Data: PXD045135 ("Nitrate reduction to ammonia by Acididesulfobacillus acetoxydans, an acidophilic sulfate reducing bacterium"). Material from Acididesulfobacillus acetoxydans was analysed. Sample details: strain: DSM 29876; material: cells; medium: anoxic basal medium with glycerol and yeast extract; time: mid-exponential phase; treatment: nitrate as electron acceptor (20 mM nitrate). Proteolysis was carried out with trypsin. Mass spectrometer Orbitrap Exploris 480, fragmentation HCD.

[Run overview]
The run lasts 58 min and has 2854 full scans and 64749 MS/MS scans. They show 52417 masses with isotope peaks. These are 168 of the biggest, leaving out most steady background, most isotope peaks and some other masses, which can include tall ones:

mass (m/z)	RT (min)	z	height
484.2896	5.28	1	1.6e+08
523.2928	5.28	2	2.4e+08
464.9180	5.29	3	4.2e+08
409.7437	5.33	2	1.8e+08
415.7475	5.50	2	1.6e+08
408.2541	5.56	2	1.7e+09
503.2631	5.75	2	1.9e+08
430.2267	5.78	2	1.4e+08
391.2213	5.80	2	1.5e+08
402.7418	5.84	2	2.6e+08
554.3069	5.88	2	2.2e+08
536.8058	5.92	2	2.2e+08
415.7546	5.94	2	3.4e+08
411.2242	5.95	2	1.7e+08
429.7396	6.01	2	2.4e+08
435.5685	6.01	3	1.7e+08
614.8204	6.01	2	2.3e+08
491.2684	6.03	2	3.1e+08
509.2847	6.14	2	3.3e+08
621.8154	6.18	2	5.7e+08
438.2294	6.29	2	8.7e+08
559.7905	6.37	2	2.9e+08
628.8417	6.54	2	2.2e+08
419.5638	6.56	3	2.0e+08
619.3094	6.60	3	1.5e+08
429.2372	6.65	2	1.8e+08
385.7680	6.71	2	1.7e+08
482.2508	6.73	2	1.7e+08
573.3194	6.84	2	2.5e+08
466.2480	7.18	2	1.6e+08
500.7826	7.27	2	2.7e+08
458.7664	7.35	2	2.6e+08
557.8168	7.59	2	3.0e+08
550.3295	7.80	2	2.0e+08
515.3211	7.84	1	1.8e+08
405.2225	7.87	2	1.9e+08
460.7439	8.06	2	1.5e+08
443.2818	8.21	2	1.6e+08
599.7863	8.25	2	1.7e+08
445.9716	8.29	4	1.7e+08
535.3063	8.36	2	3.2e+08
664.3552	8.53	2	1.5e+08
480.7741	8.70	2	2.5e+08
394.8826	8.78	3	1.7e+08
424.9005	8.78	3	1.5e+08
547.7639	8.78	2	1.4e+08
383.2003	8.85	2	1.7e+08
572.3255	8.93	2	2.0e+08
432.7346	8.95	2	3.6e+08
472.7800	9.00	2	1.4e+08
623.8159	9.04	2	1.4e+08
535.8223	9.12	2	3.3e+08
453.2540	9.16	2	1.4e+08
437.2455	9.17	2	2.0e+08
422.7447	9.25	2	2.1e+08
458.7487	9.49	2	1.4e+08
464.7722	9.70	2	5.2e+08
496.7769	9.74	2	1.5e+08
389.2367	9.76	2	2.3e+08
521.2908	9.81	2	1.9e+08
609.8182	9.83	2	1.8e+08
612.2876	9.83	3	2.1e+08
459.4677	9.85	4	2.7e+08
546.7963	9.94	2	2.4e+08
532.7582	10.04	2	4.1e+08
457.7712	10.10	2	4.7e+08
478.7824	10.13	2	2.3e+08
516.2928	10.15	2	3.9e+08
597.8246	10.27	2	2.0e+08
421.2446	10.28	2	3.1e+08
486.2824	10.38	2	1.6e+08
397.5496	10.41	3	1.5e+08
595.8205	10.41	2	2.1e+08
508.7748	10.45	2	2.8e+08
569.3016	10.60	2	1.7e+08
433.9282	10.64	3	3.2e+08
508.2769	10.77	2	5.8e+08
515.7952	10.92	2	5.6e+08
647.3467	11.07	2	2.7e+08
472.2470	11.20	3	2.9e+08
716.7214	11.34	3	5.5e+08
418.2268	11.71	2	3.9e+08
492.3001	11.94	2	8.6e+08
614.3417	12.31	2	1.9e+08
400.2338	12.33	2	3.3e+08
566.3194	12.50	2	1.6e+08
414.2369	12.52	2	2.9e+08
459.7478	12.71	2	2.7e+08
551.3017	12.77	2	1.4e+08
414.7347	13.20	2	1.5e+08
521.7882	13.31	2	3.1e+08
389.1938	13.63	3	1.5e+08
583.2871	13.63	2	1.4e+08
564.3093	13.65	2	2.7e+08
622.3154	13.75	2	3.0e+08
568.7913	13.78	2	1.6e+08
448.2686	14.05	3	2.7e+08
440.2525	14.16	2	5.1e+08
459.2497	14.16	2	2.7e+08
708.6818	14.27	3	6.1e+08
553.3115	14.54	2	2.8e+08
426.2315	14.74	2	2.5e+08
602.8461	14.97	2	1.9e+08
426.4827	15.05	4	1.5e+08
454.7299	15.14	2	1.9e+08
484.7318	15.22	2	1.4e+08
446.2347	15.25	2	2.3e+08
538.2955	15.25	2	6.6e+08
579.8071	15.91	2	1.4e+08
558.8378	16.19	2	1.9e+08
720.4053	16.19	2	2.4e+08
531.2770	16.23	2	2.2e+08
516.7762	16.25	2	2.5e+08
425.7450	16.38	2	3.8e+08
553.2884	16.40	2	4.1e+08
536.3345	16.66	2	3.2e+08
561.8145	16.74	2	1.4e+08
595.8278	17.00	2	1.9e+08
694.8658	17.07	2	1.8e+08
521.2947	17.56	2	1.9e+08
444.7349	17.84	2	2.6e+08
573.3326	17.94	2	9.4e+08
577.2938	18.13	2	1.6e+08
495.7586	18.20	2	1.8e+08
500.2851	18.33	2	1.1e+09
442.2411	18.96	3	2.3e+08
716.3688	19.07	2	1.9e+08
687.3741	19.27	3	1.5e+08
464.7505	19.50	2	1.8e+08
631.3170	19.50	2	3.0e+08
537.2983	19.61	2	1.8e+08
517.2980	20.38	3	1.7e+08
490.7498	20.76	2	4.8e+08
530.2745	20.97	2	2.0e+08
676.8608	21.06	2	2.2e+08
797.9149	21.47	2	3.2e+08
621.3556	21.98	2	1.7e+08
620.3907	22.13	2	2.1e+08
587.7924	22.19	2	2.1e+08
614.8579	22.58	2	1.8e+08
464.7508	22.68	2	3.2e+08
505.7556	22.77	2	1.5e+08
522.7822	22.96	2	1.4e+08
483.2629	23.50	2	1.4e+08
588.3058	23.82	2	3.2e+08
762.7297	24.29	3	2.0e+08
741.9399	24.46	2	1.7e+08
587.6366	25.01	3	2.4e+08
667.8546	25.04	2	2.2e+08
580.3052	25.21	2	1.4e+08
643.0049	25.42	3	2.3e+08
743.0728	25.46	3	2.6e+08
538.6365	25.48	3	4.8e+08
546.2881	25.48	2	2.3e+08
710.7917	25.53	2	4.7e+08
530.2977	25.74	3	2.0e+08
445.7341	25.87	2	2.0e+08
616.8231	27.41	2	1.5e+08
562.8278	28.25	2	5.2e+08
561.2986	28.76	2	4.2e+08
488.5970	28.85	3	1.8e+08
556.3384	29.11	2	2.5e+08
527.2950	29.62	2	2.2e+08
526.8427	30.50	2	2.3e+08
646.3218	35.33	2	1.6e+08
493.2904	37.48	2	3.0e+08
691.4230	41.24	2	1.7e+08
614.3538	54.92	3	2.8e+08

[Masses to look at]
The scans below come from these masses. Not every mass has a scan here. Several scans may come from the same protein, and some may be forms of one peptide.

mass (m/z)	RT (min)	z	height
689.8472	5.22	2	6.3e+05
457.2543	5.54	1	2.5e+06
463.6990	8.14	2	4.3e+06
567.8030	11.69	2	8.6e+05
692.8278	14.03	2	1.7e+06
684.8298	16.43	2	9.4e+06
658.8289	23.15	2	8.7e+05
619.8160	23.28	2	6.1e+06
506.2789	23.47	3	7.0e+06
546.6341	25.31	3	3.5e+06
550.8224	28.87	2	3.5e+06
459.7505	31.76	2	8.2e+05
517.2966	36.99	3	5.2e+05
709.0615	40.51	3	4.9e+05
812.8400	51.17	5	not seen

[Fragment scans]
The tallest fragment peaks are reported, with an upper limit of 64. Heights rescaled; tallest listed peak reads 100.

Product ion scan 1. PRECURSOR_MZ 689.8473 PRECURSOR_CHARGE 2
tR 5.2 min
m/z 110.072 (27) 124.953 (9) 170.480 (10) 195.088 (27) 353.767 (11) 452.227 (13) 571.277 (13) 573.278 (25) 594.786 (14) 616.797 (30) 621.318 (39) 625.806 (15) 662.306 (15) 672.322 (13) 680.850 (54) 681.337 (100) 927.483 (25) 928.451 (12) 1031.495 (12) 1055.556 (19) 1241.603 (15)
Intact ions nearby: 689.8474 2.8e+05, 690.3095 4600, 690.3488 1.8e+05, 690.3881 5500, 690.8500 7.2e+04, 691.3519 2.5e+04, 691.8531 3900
Possible peptides: {"HGEKHKENANSK": "secure"}
Peaks accounted for: 662.31: y6; 1055.56: y9; 1241.60: y11; 621.32: y11^2; 195.09: b2; 452.23: b4; 1031.50: b9; 573.28: b10^2; 616.80: b11^2; 571.28: b5-H2O; 680.85: precursor-H2O^2; 681.34: precursor-NH3^2; 110.07: imm. H

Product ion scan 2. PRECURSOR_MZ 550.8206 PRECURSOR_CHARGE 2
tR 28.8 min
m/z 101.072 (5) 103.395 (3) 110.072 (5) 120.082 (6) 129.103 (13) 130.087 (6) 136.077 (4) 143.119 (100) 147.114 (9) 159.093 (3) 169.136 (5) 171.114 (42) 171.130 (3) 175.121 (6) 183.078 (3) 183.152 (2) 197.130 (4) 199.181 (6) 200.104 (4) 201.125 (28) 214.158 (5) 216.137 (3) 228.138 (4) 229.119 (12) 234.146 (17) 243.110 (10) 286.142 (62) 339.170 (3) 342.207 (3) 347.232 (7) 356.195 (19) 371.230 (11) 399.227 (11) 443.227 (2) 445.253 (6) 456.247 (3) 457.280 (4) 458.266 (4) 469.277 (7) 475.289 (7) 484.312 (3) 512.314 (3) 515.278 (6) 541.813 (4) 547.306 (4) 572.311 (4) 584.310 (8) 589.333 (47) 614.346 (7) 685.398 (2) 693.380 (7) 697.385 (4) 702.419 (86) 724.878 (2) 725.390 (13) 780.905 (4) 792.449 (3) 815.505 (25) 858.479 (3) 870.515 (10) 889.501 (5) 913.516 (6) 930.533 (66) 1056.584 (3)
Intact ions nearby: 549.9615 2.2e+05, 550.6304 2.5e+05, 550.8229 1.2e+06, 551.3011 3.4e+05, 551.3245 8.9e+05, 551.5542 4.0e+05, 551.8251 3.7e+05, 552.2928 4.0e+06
Possible peptides: {"GLDILNQISK": "secure"}
Peaks accounted for: 147.11: y1; 234.15: y2; 347.23: y3; 475.29: y4; 589.33: y5; 702.42: y6; 815.51: y7; 930.53: y8; 171.11: b2; 286.14: b3; 399.23: b4; 512.31: b5; 129.10: y1-H2O; 130.09: y1-NH3; 216.14: y2-H2O; 457.28: y4-H2O; 458.27: y4-NH3; 572.31: y5-NH3; 685.40: y6-NH3; 143.12: a2; 371.23: a4; 484.31: a5; 541.81: precursor-H2O^2; 201.13: IS internal; 228.14: LN internal; 229.12: LD internal; 243.11: NQ internal; 342.21: LDI internal; 356.20: LNQ internal; 443.23: NQIS internal; 456.25: DILN internal; 469.28: ILNQ internal; 101.07: imm. Q
Likely co-fragmented peptide: RFPNVVAQAYWPKEEVLR (4+, m/z 551.30): 175.12: y1; 515.28: b4; 614.35: b5; 870.52: y7; 1056.58: y8

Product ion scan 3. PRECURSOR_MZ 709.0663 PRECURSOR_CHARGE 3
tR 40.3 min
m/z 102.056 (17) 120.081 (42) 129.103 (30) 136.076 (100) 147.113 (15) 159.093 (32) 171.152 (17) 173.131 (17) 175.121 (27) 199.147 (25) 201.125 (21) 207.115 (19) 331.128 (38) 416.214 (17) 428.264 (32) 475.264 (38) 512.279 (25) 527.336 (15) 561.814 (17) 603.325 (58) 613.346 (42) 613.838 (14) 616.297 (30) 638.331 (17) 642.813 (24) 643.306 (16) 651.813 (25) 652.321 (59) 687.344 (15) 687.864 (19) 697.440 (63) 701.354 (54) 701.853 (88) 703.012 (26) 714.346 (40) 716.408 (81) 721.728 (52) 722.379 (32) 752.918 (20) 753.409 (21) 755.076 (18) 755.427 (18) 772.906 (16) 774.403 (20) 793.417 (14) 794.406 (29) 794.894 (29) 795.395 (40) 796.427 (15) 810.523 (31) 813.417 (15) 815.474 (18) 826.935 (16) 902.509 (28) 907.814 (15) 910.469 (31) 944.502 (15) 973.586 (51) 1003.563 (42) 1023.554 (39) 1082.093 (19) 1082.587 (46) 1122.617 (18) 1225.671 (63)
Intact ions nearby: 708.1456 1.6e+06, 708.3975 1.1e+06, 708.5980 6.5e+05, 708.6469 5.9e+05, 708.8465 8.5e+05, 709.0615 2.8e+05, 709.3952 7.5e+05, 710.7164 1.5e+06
Possible peptides: {"FMGQHIPVLVTSVLQTAAGR": "secure"}
Peaks accounted for: 175.12: y1; 475.26: y5; 603.33: y6; 716.41: y7; 815.47: y8; 902.51: y9; 1003.56: y10; 714.35: b6; 910.47: b8; 1023.55: b9; 512.28: b9^2; 1122.62: b10; 561.81: b10^2; 752.92: b14-H2O^2; 753.41: b14-NH3^2; 120.08: imm. F
Likely co-fragmented peptide: TGGDIYIGIVGPVR (2+, m/z 708.91): 331.13: b4; 428.26: y4; 527.34: y5; 697.44: y7; 810.52: y8; 973.59: y9

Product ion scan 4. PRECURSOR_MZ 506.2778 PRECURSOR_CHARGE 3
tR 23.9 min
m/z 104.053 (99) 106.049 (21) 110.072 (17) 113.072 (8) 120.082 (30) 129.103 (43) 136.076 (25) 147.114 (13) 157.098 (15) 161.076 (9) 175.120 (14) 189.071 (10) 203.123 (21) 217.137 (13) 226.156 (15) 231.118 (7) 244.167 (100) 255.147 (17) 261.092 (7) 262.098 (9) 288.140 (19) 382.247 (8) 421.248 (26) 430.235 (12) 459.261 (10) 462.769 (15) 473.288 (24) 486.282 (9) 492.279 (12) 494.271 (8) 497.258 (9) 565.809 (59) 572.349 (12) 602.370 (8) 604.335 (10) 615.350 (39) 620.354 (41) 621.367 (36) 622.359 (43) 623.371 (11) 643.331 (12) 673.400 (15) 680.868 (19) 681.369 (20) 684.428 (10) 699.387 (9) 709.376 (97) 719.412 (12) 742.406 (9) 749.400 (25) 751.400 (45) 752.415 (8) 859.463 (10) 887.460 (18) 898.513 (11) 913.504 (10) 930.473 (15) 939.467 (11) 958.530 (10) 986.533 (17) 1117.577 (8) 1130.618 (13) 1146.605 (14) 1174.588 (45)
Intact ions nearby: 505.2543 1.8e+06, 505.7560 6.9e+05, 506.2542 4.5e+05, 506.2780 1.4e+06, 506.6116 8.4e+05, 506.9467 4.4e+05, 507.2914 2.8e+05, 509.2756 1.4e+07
Possible peptides: {"VGMVFQRPNPFPK": "secure"}
Peaks accounted for: 147.11: y1; 244.17: y2; 699.39: y6; 492.28: y8^2; 1130.62: y9; 565.81: y9^2; 615.35: y10^2; 680.87: y11^2; 709.38: y12^2; 157.10: b2; 288.14: b3; 226.16: y2-H2O; 129.10: a2; 161.08: GM-CO internal; 189.07: GM internal; 203.12: MV-CO internal; 231.12: MV internal; 104.05: imm. M; 120.08: imm. F; 681.37: y11^2 isotope

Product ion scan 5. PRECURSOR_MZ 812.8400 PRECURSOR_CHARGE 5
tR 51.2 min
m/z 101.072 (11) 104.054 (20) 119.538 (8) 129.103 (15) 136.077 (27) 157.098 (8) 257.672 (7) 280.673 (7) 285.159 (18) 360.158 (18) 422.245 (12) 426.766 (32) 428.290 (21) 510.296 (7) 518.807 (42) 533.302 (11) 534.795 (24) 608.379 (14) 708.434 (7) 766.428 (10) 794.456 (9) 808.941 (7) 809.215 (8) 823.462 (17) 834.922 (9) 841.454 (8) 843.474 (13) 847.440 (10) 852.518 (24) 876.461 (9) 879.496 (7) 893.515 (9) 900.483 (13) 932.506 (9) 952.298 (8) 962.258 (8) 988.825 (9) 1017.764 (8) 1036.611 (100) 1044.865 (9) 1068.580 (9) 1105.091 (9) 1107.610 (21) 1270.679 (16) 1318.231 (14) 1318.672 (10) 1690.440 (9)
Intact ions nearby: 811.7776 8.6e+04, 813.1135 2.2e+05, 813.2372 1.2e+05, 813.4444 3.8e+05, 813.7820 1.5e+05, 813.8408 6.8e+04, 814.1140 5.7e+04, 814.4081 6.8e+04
Possible peptides: unassigned
Part of the spectrum fits: GVQPLLDAVVDYMPSPLDVPAIK (3+, m/z 813.11): 157.10: b2; 428.29: y4; 608.38: b6; 852.52: y8; 893.52: b9; 1036.61: y10; 1107.61: b11

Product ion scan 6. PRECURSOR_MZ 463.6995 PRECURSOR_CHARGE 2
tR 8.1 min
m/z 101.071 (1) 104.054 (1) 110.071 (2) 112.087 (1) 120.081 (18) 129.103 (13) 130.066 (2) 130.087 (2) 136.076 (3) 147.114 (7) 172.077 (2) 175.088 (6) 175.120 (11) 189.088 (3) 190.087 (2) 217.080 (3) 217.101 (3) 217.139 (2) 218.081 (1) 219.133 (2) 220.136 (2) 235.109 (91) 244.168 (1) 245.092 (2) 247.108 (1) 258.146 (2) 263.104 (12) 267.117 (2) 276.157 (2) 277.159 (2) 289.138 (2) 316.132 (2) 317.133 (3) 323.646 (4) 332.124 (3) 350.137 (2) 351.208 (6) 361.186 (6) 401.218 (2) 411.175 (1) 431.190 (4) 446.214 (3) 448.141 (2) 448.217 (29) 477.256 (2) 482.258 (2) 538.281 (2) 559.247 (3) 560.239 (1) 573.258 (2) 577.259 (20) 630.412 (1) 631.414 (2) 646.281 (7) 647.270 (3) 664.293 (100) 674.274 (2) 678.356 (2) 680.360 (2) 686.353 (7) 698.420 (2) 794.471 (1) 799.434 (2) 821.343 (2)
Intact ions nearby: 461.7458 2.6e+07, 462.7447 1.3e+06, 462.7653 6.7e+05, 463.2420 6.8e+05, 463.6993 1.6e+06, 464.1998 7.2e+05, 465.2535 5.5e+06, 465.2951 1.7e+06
Possible peptides: {"DFSESGER": "secure"}
Peaks accounted for: 175.12: y1; 361.19: y3; 448.22: y4; 577.26: y5; 289.14: y5^2; 664.29: y6; 263.10: b2; 350.14: b3; 431.19: y4-NH3; 559.25: y5-H2O; 560.24: y5-NH3; 646.28: y6-H2O; 647.27: y6-NH3; 323.65: y6-H2O^2; 245.09: b2-H2O; 332.12: b3-H2O; 235.11: a2; 112.09: imm. R-NH3; 120.08: imm. F

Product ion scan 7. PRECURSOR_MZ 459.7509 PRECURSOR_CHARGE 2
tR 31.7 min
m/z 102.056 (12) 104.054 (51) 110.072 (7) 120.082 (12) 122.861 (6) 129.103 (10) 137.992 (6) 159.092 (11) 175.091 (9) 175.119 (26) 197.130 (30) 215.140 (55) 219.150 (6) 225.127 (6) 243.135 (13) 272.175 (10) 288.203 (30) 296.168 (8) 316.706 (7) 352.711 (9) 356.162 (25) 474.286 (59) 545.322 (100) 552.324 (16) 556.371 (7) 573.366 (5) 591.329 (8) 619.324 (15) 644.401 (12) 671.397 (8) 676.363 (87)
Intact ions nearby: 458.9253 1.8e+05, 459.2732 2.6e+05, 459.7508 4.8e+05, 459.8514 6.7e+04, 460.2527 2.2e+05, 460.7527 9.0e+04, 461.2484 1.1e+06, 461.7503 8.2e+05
Possible peptides: {"ELMAWLR": "secure"}
Peaks accounted for: 175.12: y1; 288.20: y2; 474.29: y3; 545.32: y4; 676.36: y5; 243.14: b2; 225.13: b2-H2O; 356.16: b3-H2O; 102.06: a1; 215.14: a2; 104.05: imm. M; 159.09: imm. W

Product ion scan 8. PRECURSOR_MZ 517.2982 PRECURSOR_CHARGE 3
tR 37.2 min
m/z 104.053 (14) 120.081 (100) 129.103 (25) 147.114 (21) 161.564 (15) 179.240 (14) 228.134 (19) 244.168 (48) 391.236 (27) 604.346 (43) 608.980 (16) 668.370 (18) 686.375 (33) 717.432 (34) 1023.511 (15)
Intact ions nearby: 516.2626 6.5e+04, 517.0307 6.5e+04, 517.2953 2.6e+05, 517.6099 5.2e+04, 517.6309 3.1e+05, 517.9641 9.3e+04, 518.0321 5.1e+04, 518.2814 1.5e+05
Possible peptides: {"KEEVLSFLNVFPK": "secure"}
Peaks accounted for: 147.11: y1; 244.17: y2; 391.24: y3; 604.35: y5; 717.43: y6; 686.38: b6; 129.10: y1-H2O; 668.37: b6-H2O; 228.13: LN internal; 120.08: imm. F

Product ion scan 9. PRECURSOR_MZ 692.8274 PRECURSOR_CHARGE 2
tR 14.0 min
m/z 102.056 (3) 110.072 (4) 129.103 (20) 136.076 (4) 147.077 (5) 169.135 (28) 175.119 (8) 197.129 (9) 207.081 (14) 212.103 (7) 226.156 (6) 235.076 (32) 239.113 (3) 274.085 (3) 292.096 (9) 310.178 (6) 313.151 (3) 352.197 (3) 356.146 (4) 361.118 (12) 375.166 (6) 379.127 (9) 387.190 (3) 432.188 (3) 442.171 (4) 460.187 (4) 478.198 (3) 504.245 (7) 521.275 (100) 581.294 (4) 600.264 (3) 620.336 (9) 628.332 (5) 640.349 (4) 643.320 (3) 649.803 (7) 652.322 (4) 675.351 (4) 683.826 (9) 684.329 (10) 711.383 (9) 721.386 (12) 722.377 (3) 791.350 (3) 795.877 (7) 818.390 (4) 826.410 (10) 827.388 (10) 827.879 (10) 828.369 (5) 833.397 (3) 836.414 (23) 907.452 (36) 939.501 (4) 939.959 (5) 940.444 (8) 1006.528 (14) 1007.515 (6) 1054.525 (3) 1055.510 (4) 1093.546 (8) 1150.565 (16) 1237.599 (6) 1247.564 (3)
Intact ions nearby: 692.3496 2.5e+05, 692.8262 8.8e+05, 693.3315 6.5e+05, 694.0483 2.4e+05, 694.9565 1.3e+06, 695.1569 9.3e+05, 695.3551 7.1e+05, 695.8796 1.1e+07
Possible peptides: {"M[Oxidation]SGSVADTVPNYK": "secure"}
Peaks accounted for: 310.18: y2; 521.28: y4; 620.34: y5; 721.39: y6; 836.41: y7; 907.45: y8; 1006.53: y9; 1093.55: y10; 1150.57: y11; 1237.60: y12; 235.08: b2; 292.10: b3; 379.13: b4; 478.20: b5; 129.10: y1-H2O; 504.25: y4-NH3; 352.20: y6-H2O^2; 818.39: y7-H2O; 274.09: b3-H2O; 361.12: b4-H2O; 460.19: b5-H2O; 600.26: b7-CH4SO; 207.08: a2; 683.83: precursor-H2O^2; 169.14: VP-CO internal; 197.13: VP internal; 212.10: PN internal; 375.17: PNY internal; 387.19: VADT internal; 136.08: imm. Y; 684.33: precursor-H2O^2 isotope

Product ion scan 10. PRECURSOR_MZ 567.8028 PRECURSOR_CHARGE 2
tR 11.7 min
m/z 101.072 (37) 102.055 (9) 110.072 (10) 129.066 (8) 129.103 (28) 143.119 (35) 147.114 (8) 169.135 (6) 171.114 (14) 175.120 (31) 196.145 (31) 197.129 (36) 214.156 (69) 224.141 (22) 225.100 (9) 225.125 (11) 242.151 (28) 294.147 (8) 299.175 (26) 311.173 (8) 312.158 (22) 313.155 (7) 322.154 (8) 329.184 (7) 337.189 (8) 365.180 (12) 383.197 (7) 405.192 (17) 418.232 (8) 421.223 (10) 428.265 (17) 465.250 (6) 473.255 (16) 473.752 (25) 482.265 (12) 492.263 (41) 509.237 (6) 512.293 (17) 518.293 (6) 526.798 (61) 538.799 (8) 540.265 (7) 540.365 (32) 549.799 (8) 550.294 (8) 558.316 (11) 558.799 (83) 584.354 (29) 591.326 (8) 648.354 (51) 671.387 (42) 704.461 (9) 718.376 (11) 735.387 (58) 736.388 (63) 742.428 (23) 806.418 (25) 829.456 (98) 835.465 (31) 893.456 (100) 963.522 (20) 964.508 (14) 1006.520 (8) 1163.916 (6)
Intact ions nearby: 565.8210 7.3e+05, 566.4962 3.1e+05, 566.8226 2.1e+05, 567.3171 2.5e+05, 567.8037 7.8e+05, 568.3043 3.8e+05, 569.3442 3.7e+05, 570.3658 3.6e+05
Possible peptides: {"QLSASGVAVM[Oxidation]R": "secure"}
Peaks accounted for: 175.12: y1; 322.15: y2; 421.22: y3; 492.26: y4; 591.33: y5; 648.35: y6; 735.39: y7; 806.42: y8; 893.46: y9; 1006.52: y10; 242.15: b2; 329.18: b3; 428.27: y4-CH4SO; 584.35: y6-CH4SO; 671.39: y7-CH4SO; 742.43: y8-CH4SO; 829.46: y9-CH4SO; 224.14: b2-H2O; 225.13: b2-NH3; 311.17: b3-H2O; 312.16: b3-NH3; 383.20: b4-NH3; 101.07: a1; 214.16: a2; 558.80: precursor-H2O^2; 143.12: VA-CO internal; 171.11: VA internal

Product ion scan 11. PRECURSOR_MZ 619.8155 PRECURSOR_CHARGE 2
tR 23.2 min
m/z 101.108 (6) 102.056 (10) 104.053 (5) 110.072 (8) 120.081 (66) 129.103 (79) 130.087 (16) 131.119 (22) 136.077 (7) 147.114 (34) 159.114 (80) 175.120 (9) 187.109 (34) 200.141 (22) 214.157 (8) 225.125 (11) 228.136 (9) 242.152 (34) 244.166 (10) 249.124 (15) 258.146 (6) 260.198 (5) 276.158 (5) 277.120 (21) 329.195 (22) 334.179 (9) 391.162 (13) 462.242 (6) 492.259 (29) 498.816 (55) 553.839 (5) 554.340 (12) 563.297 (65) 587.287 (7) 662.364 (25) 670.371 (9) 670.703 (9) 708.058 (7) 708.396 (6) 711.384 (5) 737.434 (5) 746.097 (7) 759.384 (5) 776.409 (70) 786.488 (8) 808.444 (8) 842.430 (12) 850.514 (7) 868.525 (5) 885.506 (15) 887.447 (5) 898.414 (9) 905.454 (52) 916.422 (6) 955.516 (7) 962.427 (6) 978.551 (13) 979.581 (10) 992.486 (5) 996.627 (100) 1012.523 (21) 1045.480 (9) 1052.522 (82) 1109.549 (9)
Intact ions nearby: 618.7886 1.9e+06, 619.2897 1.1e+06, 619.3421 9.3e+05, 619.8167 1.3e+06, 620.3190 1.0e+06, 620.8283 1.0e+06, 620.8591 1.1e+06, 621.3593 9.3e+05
Possible peptides: {"SVFENVAYGPR": "secure"}
Peaks accounted for: 175.12: y1; 329.20: y3; 492.26: y4; 563.30: y5; 662.36: y6; 776.41: y7; 905.45: y8; 1052.52: y9; 187.11: b2; 334.18: b3; 759.38: y7-NH3; 887.45: y8-H2O; 159.11: a2; 249.12: FE-CO internal; 277.12: FE internal; 391.16: FEN internal; 102.06: imm. E; 120.08: imm. F; 136.08: imm. Y

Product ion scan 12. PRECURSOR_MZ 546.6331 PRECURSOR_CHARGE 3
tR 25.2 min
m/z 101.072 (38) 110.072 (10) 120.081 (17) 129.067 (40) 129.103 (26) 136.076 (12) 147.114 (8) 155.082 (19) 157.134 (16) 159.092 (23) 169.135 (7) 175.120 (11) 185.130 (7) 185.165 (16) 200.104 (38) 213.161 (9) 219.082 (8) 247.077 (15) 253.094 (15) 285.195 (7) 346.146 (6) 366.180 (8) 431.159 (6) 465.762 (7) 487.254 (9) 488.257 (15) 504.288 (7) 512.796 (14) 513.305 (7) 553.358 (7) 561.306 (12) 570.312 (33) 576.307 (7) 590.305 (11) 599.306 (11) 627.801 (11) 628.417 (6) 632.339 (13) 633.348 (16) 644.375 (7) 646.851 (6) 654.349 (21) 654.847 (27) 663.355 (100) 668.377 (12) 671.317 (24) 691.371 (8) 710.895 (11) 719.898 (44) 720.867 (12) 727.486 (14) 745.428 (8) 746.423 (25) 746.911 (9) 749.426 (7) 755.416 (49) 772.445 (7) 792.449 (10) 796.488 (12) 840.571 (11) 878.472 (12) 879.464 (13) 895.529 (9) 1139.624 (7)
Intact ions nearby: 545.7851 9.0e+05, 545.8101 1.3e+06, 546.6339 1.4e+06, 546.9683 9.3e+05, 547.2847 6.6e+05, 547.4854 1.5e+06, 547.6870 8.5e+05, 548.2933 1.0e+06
Possible peptides: {"GAALWDEVKDRLHK": "secure"}
Peaks accounted for: 147.11: y1; 553.36: y4; 796.49: y6; 512.80: y8^2; 1139.62: y9; 570.31: y9^2; 663.36: y10^2; 719.90: y11^2; 755.42: y12^2; 129.07: b2; 200.10: b3; 129.10: y1-H2O; 504.29: y8-NH3^2; 561.31: y9-H2O^2; 654.35: y10-H2O^2; 654.85: y10-NH3^2; 710.90: y11-H2O^2; 101.07: a2; 157.13: AL-CO internal; 185.13: AL internal; 431.16: WDE internal; 110.07: imm. H; 159.09: imm. W
Likely co-fragmented peptide: DHLVLLLNR (2+, m/z 546.83): 175.12: y1; 253.09: b2; 366.18: b3; 628.42: y5; 727.49: y6; 840.57: y7

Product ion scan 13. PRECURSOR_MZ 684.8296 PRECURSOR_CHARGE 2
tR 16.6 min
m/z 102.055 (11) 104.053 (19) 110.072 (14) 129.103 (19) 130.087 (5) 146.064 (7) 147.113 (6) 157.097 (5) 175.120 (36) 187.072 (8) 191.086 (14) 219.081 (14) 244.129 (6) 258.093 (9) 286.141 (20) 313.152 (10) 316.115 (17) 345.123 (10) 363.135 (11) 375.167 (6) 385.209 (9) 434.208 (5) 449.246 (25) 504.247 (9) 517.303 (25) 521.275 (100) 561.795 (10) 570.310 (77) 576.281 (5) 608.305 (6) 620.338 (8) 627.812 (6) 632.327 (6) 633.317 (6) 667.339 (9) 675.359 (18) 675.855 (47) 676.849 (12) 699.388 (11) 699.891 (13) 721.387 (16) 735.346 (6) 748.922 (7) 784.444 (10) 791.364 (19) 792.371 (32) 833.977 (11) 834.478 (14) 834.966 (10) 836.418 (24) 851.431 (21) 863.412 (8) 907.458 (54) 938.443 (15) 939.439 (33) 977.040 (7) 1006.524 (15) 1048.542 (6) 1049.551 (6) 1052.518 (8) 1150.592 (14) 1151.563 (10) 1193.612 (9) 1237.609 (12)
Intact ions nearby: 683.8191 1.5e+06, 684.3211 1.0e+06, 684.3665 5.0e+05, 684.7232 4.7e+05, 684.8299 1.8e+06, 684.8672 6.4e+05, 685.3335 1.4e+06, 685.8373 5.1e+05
Against scan 9, this peptide measures about 16.00 Da lighter. The peaks in common include scan 9's y4, y5, y6, y7, y8, y9 and y12. Moved by the same mass: scan 9's b2 to 219.08, b4 to 363.14.
Possible peptides: {"MSGSVADTVPNYK": "secure"}
Peaks accounted for: 147.11: y1; 521.28: y4; 620.34: y5; 721.39: y6; 836.42: y7; 907.46: y8; 1006.52: y9; 1237.61: y12; 219.08: b2; 363.14: b4; 129.10: y1-H2O; 130.09: y1-NH3; 504.25: y4-NH3; 258.09: b3-H2O; 345.12: b4-H2O; 191.09: a2; 244.13: GSV internal; 286.14: VAD internal; 375.17: PNY internal; 104.05: imm. M

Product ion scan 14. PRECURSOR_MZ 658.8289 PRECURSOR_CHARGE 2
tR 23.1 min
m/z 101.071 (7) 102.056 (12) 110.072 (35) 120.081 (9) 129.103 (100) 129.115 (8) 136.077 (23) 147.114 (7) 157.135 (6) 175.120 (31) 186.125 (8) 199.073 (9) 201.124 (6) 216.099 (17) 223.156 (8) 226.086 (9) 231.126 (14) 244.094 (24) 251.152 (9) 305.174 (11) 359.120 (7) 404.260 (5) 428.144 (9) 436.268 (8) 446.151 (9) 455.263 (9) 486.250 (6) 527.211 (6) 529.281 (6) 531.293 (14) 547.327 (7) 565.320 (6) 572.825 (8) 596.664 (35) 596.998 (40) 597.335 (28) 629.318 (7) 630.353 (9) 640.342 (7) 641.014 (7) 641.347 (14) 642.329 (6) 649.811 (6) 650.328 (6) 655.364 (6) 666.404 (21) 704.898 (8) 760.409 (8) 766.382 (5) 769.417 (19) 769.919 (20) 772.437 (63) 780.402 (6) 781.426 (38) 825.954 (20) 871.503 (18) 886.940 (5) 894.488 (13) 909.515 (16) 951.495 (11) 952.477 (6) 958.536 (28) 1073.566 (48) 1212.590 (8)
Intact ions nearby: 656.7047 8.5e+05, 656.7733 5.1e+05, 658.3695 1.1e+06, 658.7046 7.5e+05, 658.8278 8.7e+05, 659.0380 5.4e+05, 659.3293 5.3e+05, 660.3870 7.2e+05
Possible peptides: {"NEDSVIQNLER": "secure"}
Peaks accounted for: 175.12: y1; 531.29: y4; 772.44: y6; 871.50: y7; 958.54: y8; 1073.57: y9; 244.09: b2; 359.12: b3; 446.15: b4; 641.35: y5-H2O; 642.33: y5-NH3; 226.09: b2-H2O; 428.14: b4-H2O; 527.21: b5-H2O; 216.10: a2; 455.26: VIQN internal; 101.07: imm. Q; 102.06: imm. E; 129.12: imm. R
Likely co-fragmented peptide: GKHIEVTDALKDYVTKR (3+, m/z 658.37): 186.13: b2; 404.26: y3; 436.27: b4; 781.43: y6; 909.52: y7; 951.50: b9

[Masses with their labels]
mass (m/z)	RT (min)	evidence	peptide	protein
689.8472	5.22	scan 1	HGEKHKENANSK	PIN domain protein (A0A8S0XV71)
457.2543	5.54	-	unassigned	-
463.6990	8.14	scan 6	DFSESGER	Precorrin-6A reductase (A0A8S0VWL2)
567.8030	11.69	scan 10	QLSASGVAVM[Oxidation]R	Precorrin-6A reductase (A0A8S0VWL2)
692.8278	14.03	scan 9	M[Oxidation]SGSVADTVPNYK	PIN domain protein (A0A8S0XV71)
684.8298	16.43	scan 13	MSGSVADTVPNYK	PIN domain protein (A0A8S0XV71)
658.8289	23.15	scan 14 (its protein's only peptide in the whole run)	NEDSVIQNLER	Ribulose-phosphate binding barrel protein (A0A8S0Y3N4) (rests on one peptide)
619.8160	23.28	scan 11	SVFENVAYGPR	Phosphate import ATP-binding protein PstB (A0A8S0W3K6)
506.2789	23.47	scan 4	VGMVFQRPNPFPK	Phosphate import ATP-binding protein PstB (A0A8S0W3K6)
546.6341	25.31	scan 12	GAALWDEVKDRLHK	Phosphate import ATP-binding protein PstB (A0A8S0W3K6)
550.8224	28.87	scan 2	GLDILNQISK	PIN domain protein (A0A8S0XV71)
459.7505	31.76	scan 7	ELMAWLR	Precorrin-6A reductase (A0A8S0VWL2)
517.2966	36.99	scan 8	KEEVLSFLNVFPK	PIN domain protein (A0A8S0XV71)
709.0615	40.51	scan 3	FMGQHIPVLVTSVLQTAAGR	PIN domain protein (A0A8S0XV71)
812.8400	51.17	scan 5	unassigned	-

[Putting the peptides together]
- Scans 1, 2, 3, 8, 9 and 13: 5 peptides of PIN domain protein (DEACI_0696, A0A8S0XV71). These scans cover residues 138-150, 157-181, 234-243 and 347-366 of its 393 residues.
- Scans 4, 11 and 12: 3 peptides of Phosphate import ATP-binding protein PstB (DEACI_2457, A0A8S0W3K6). These scans cover residues 98-121 and 141-154 of its 262 residues.
- Scans 6, 7 and 10: 3 peptides of Precorrin-6A reductase (DEACI_1646, A0A8S0VWL2). These scans cover residues 17-27, 37-44 and 249-255 of its 310 residues.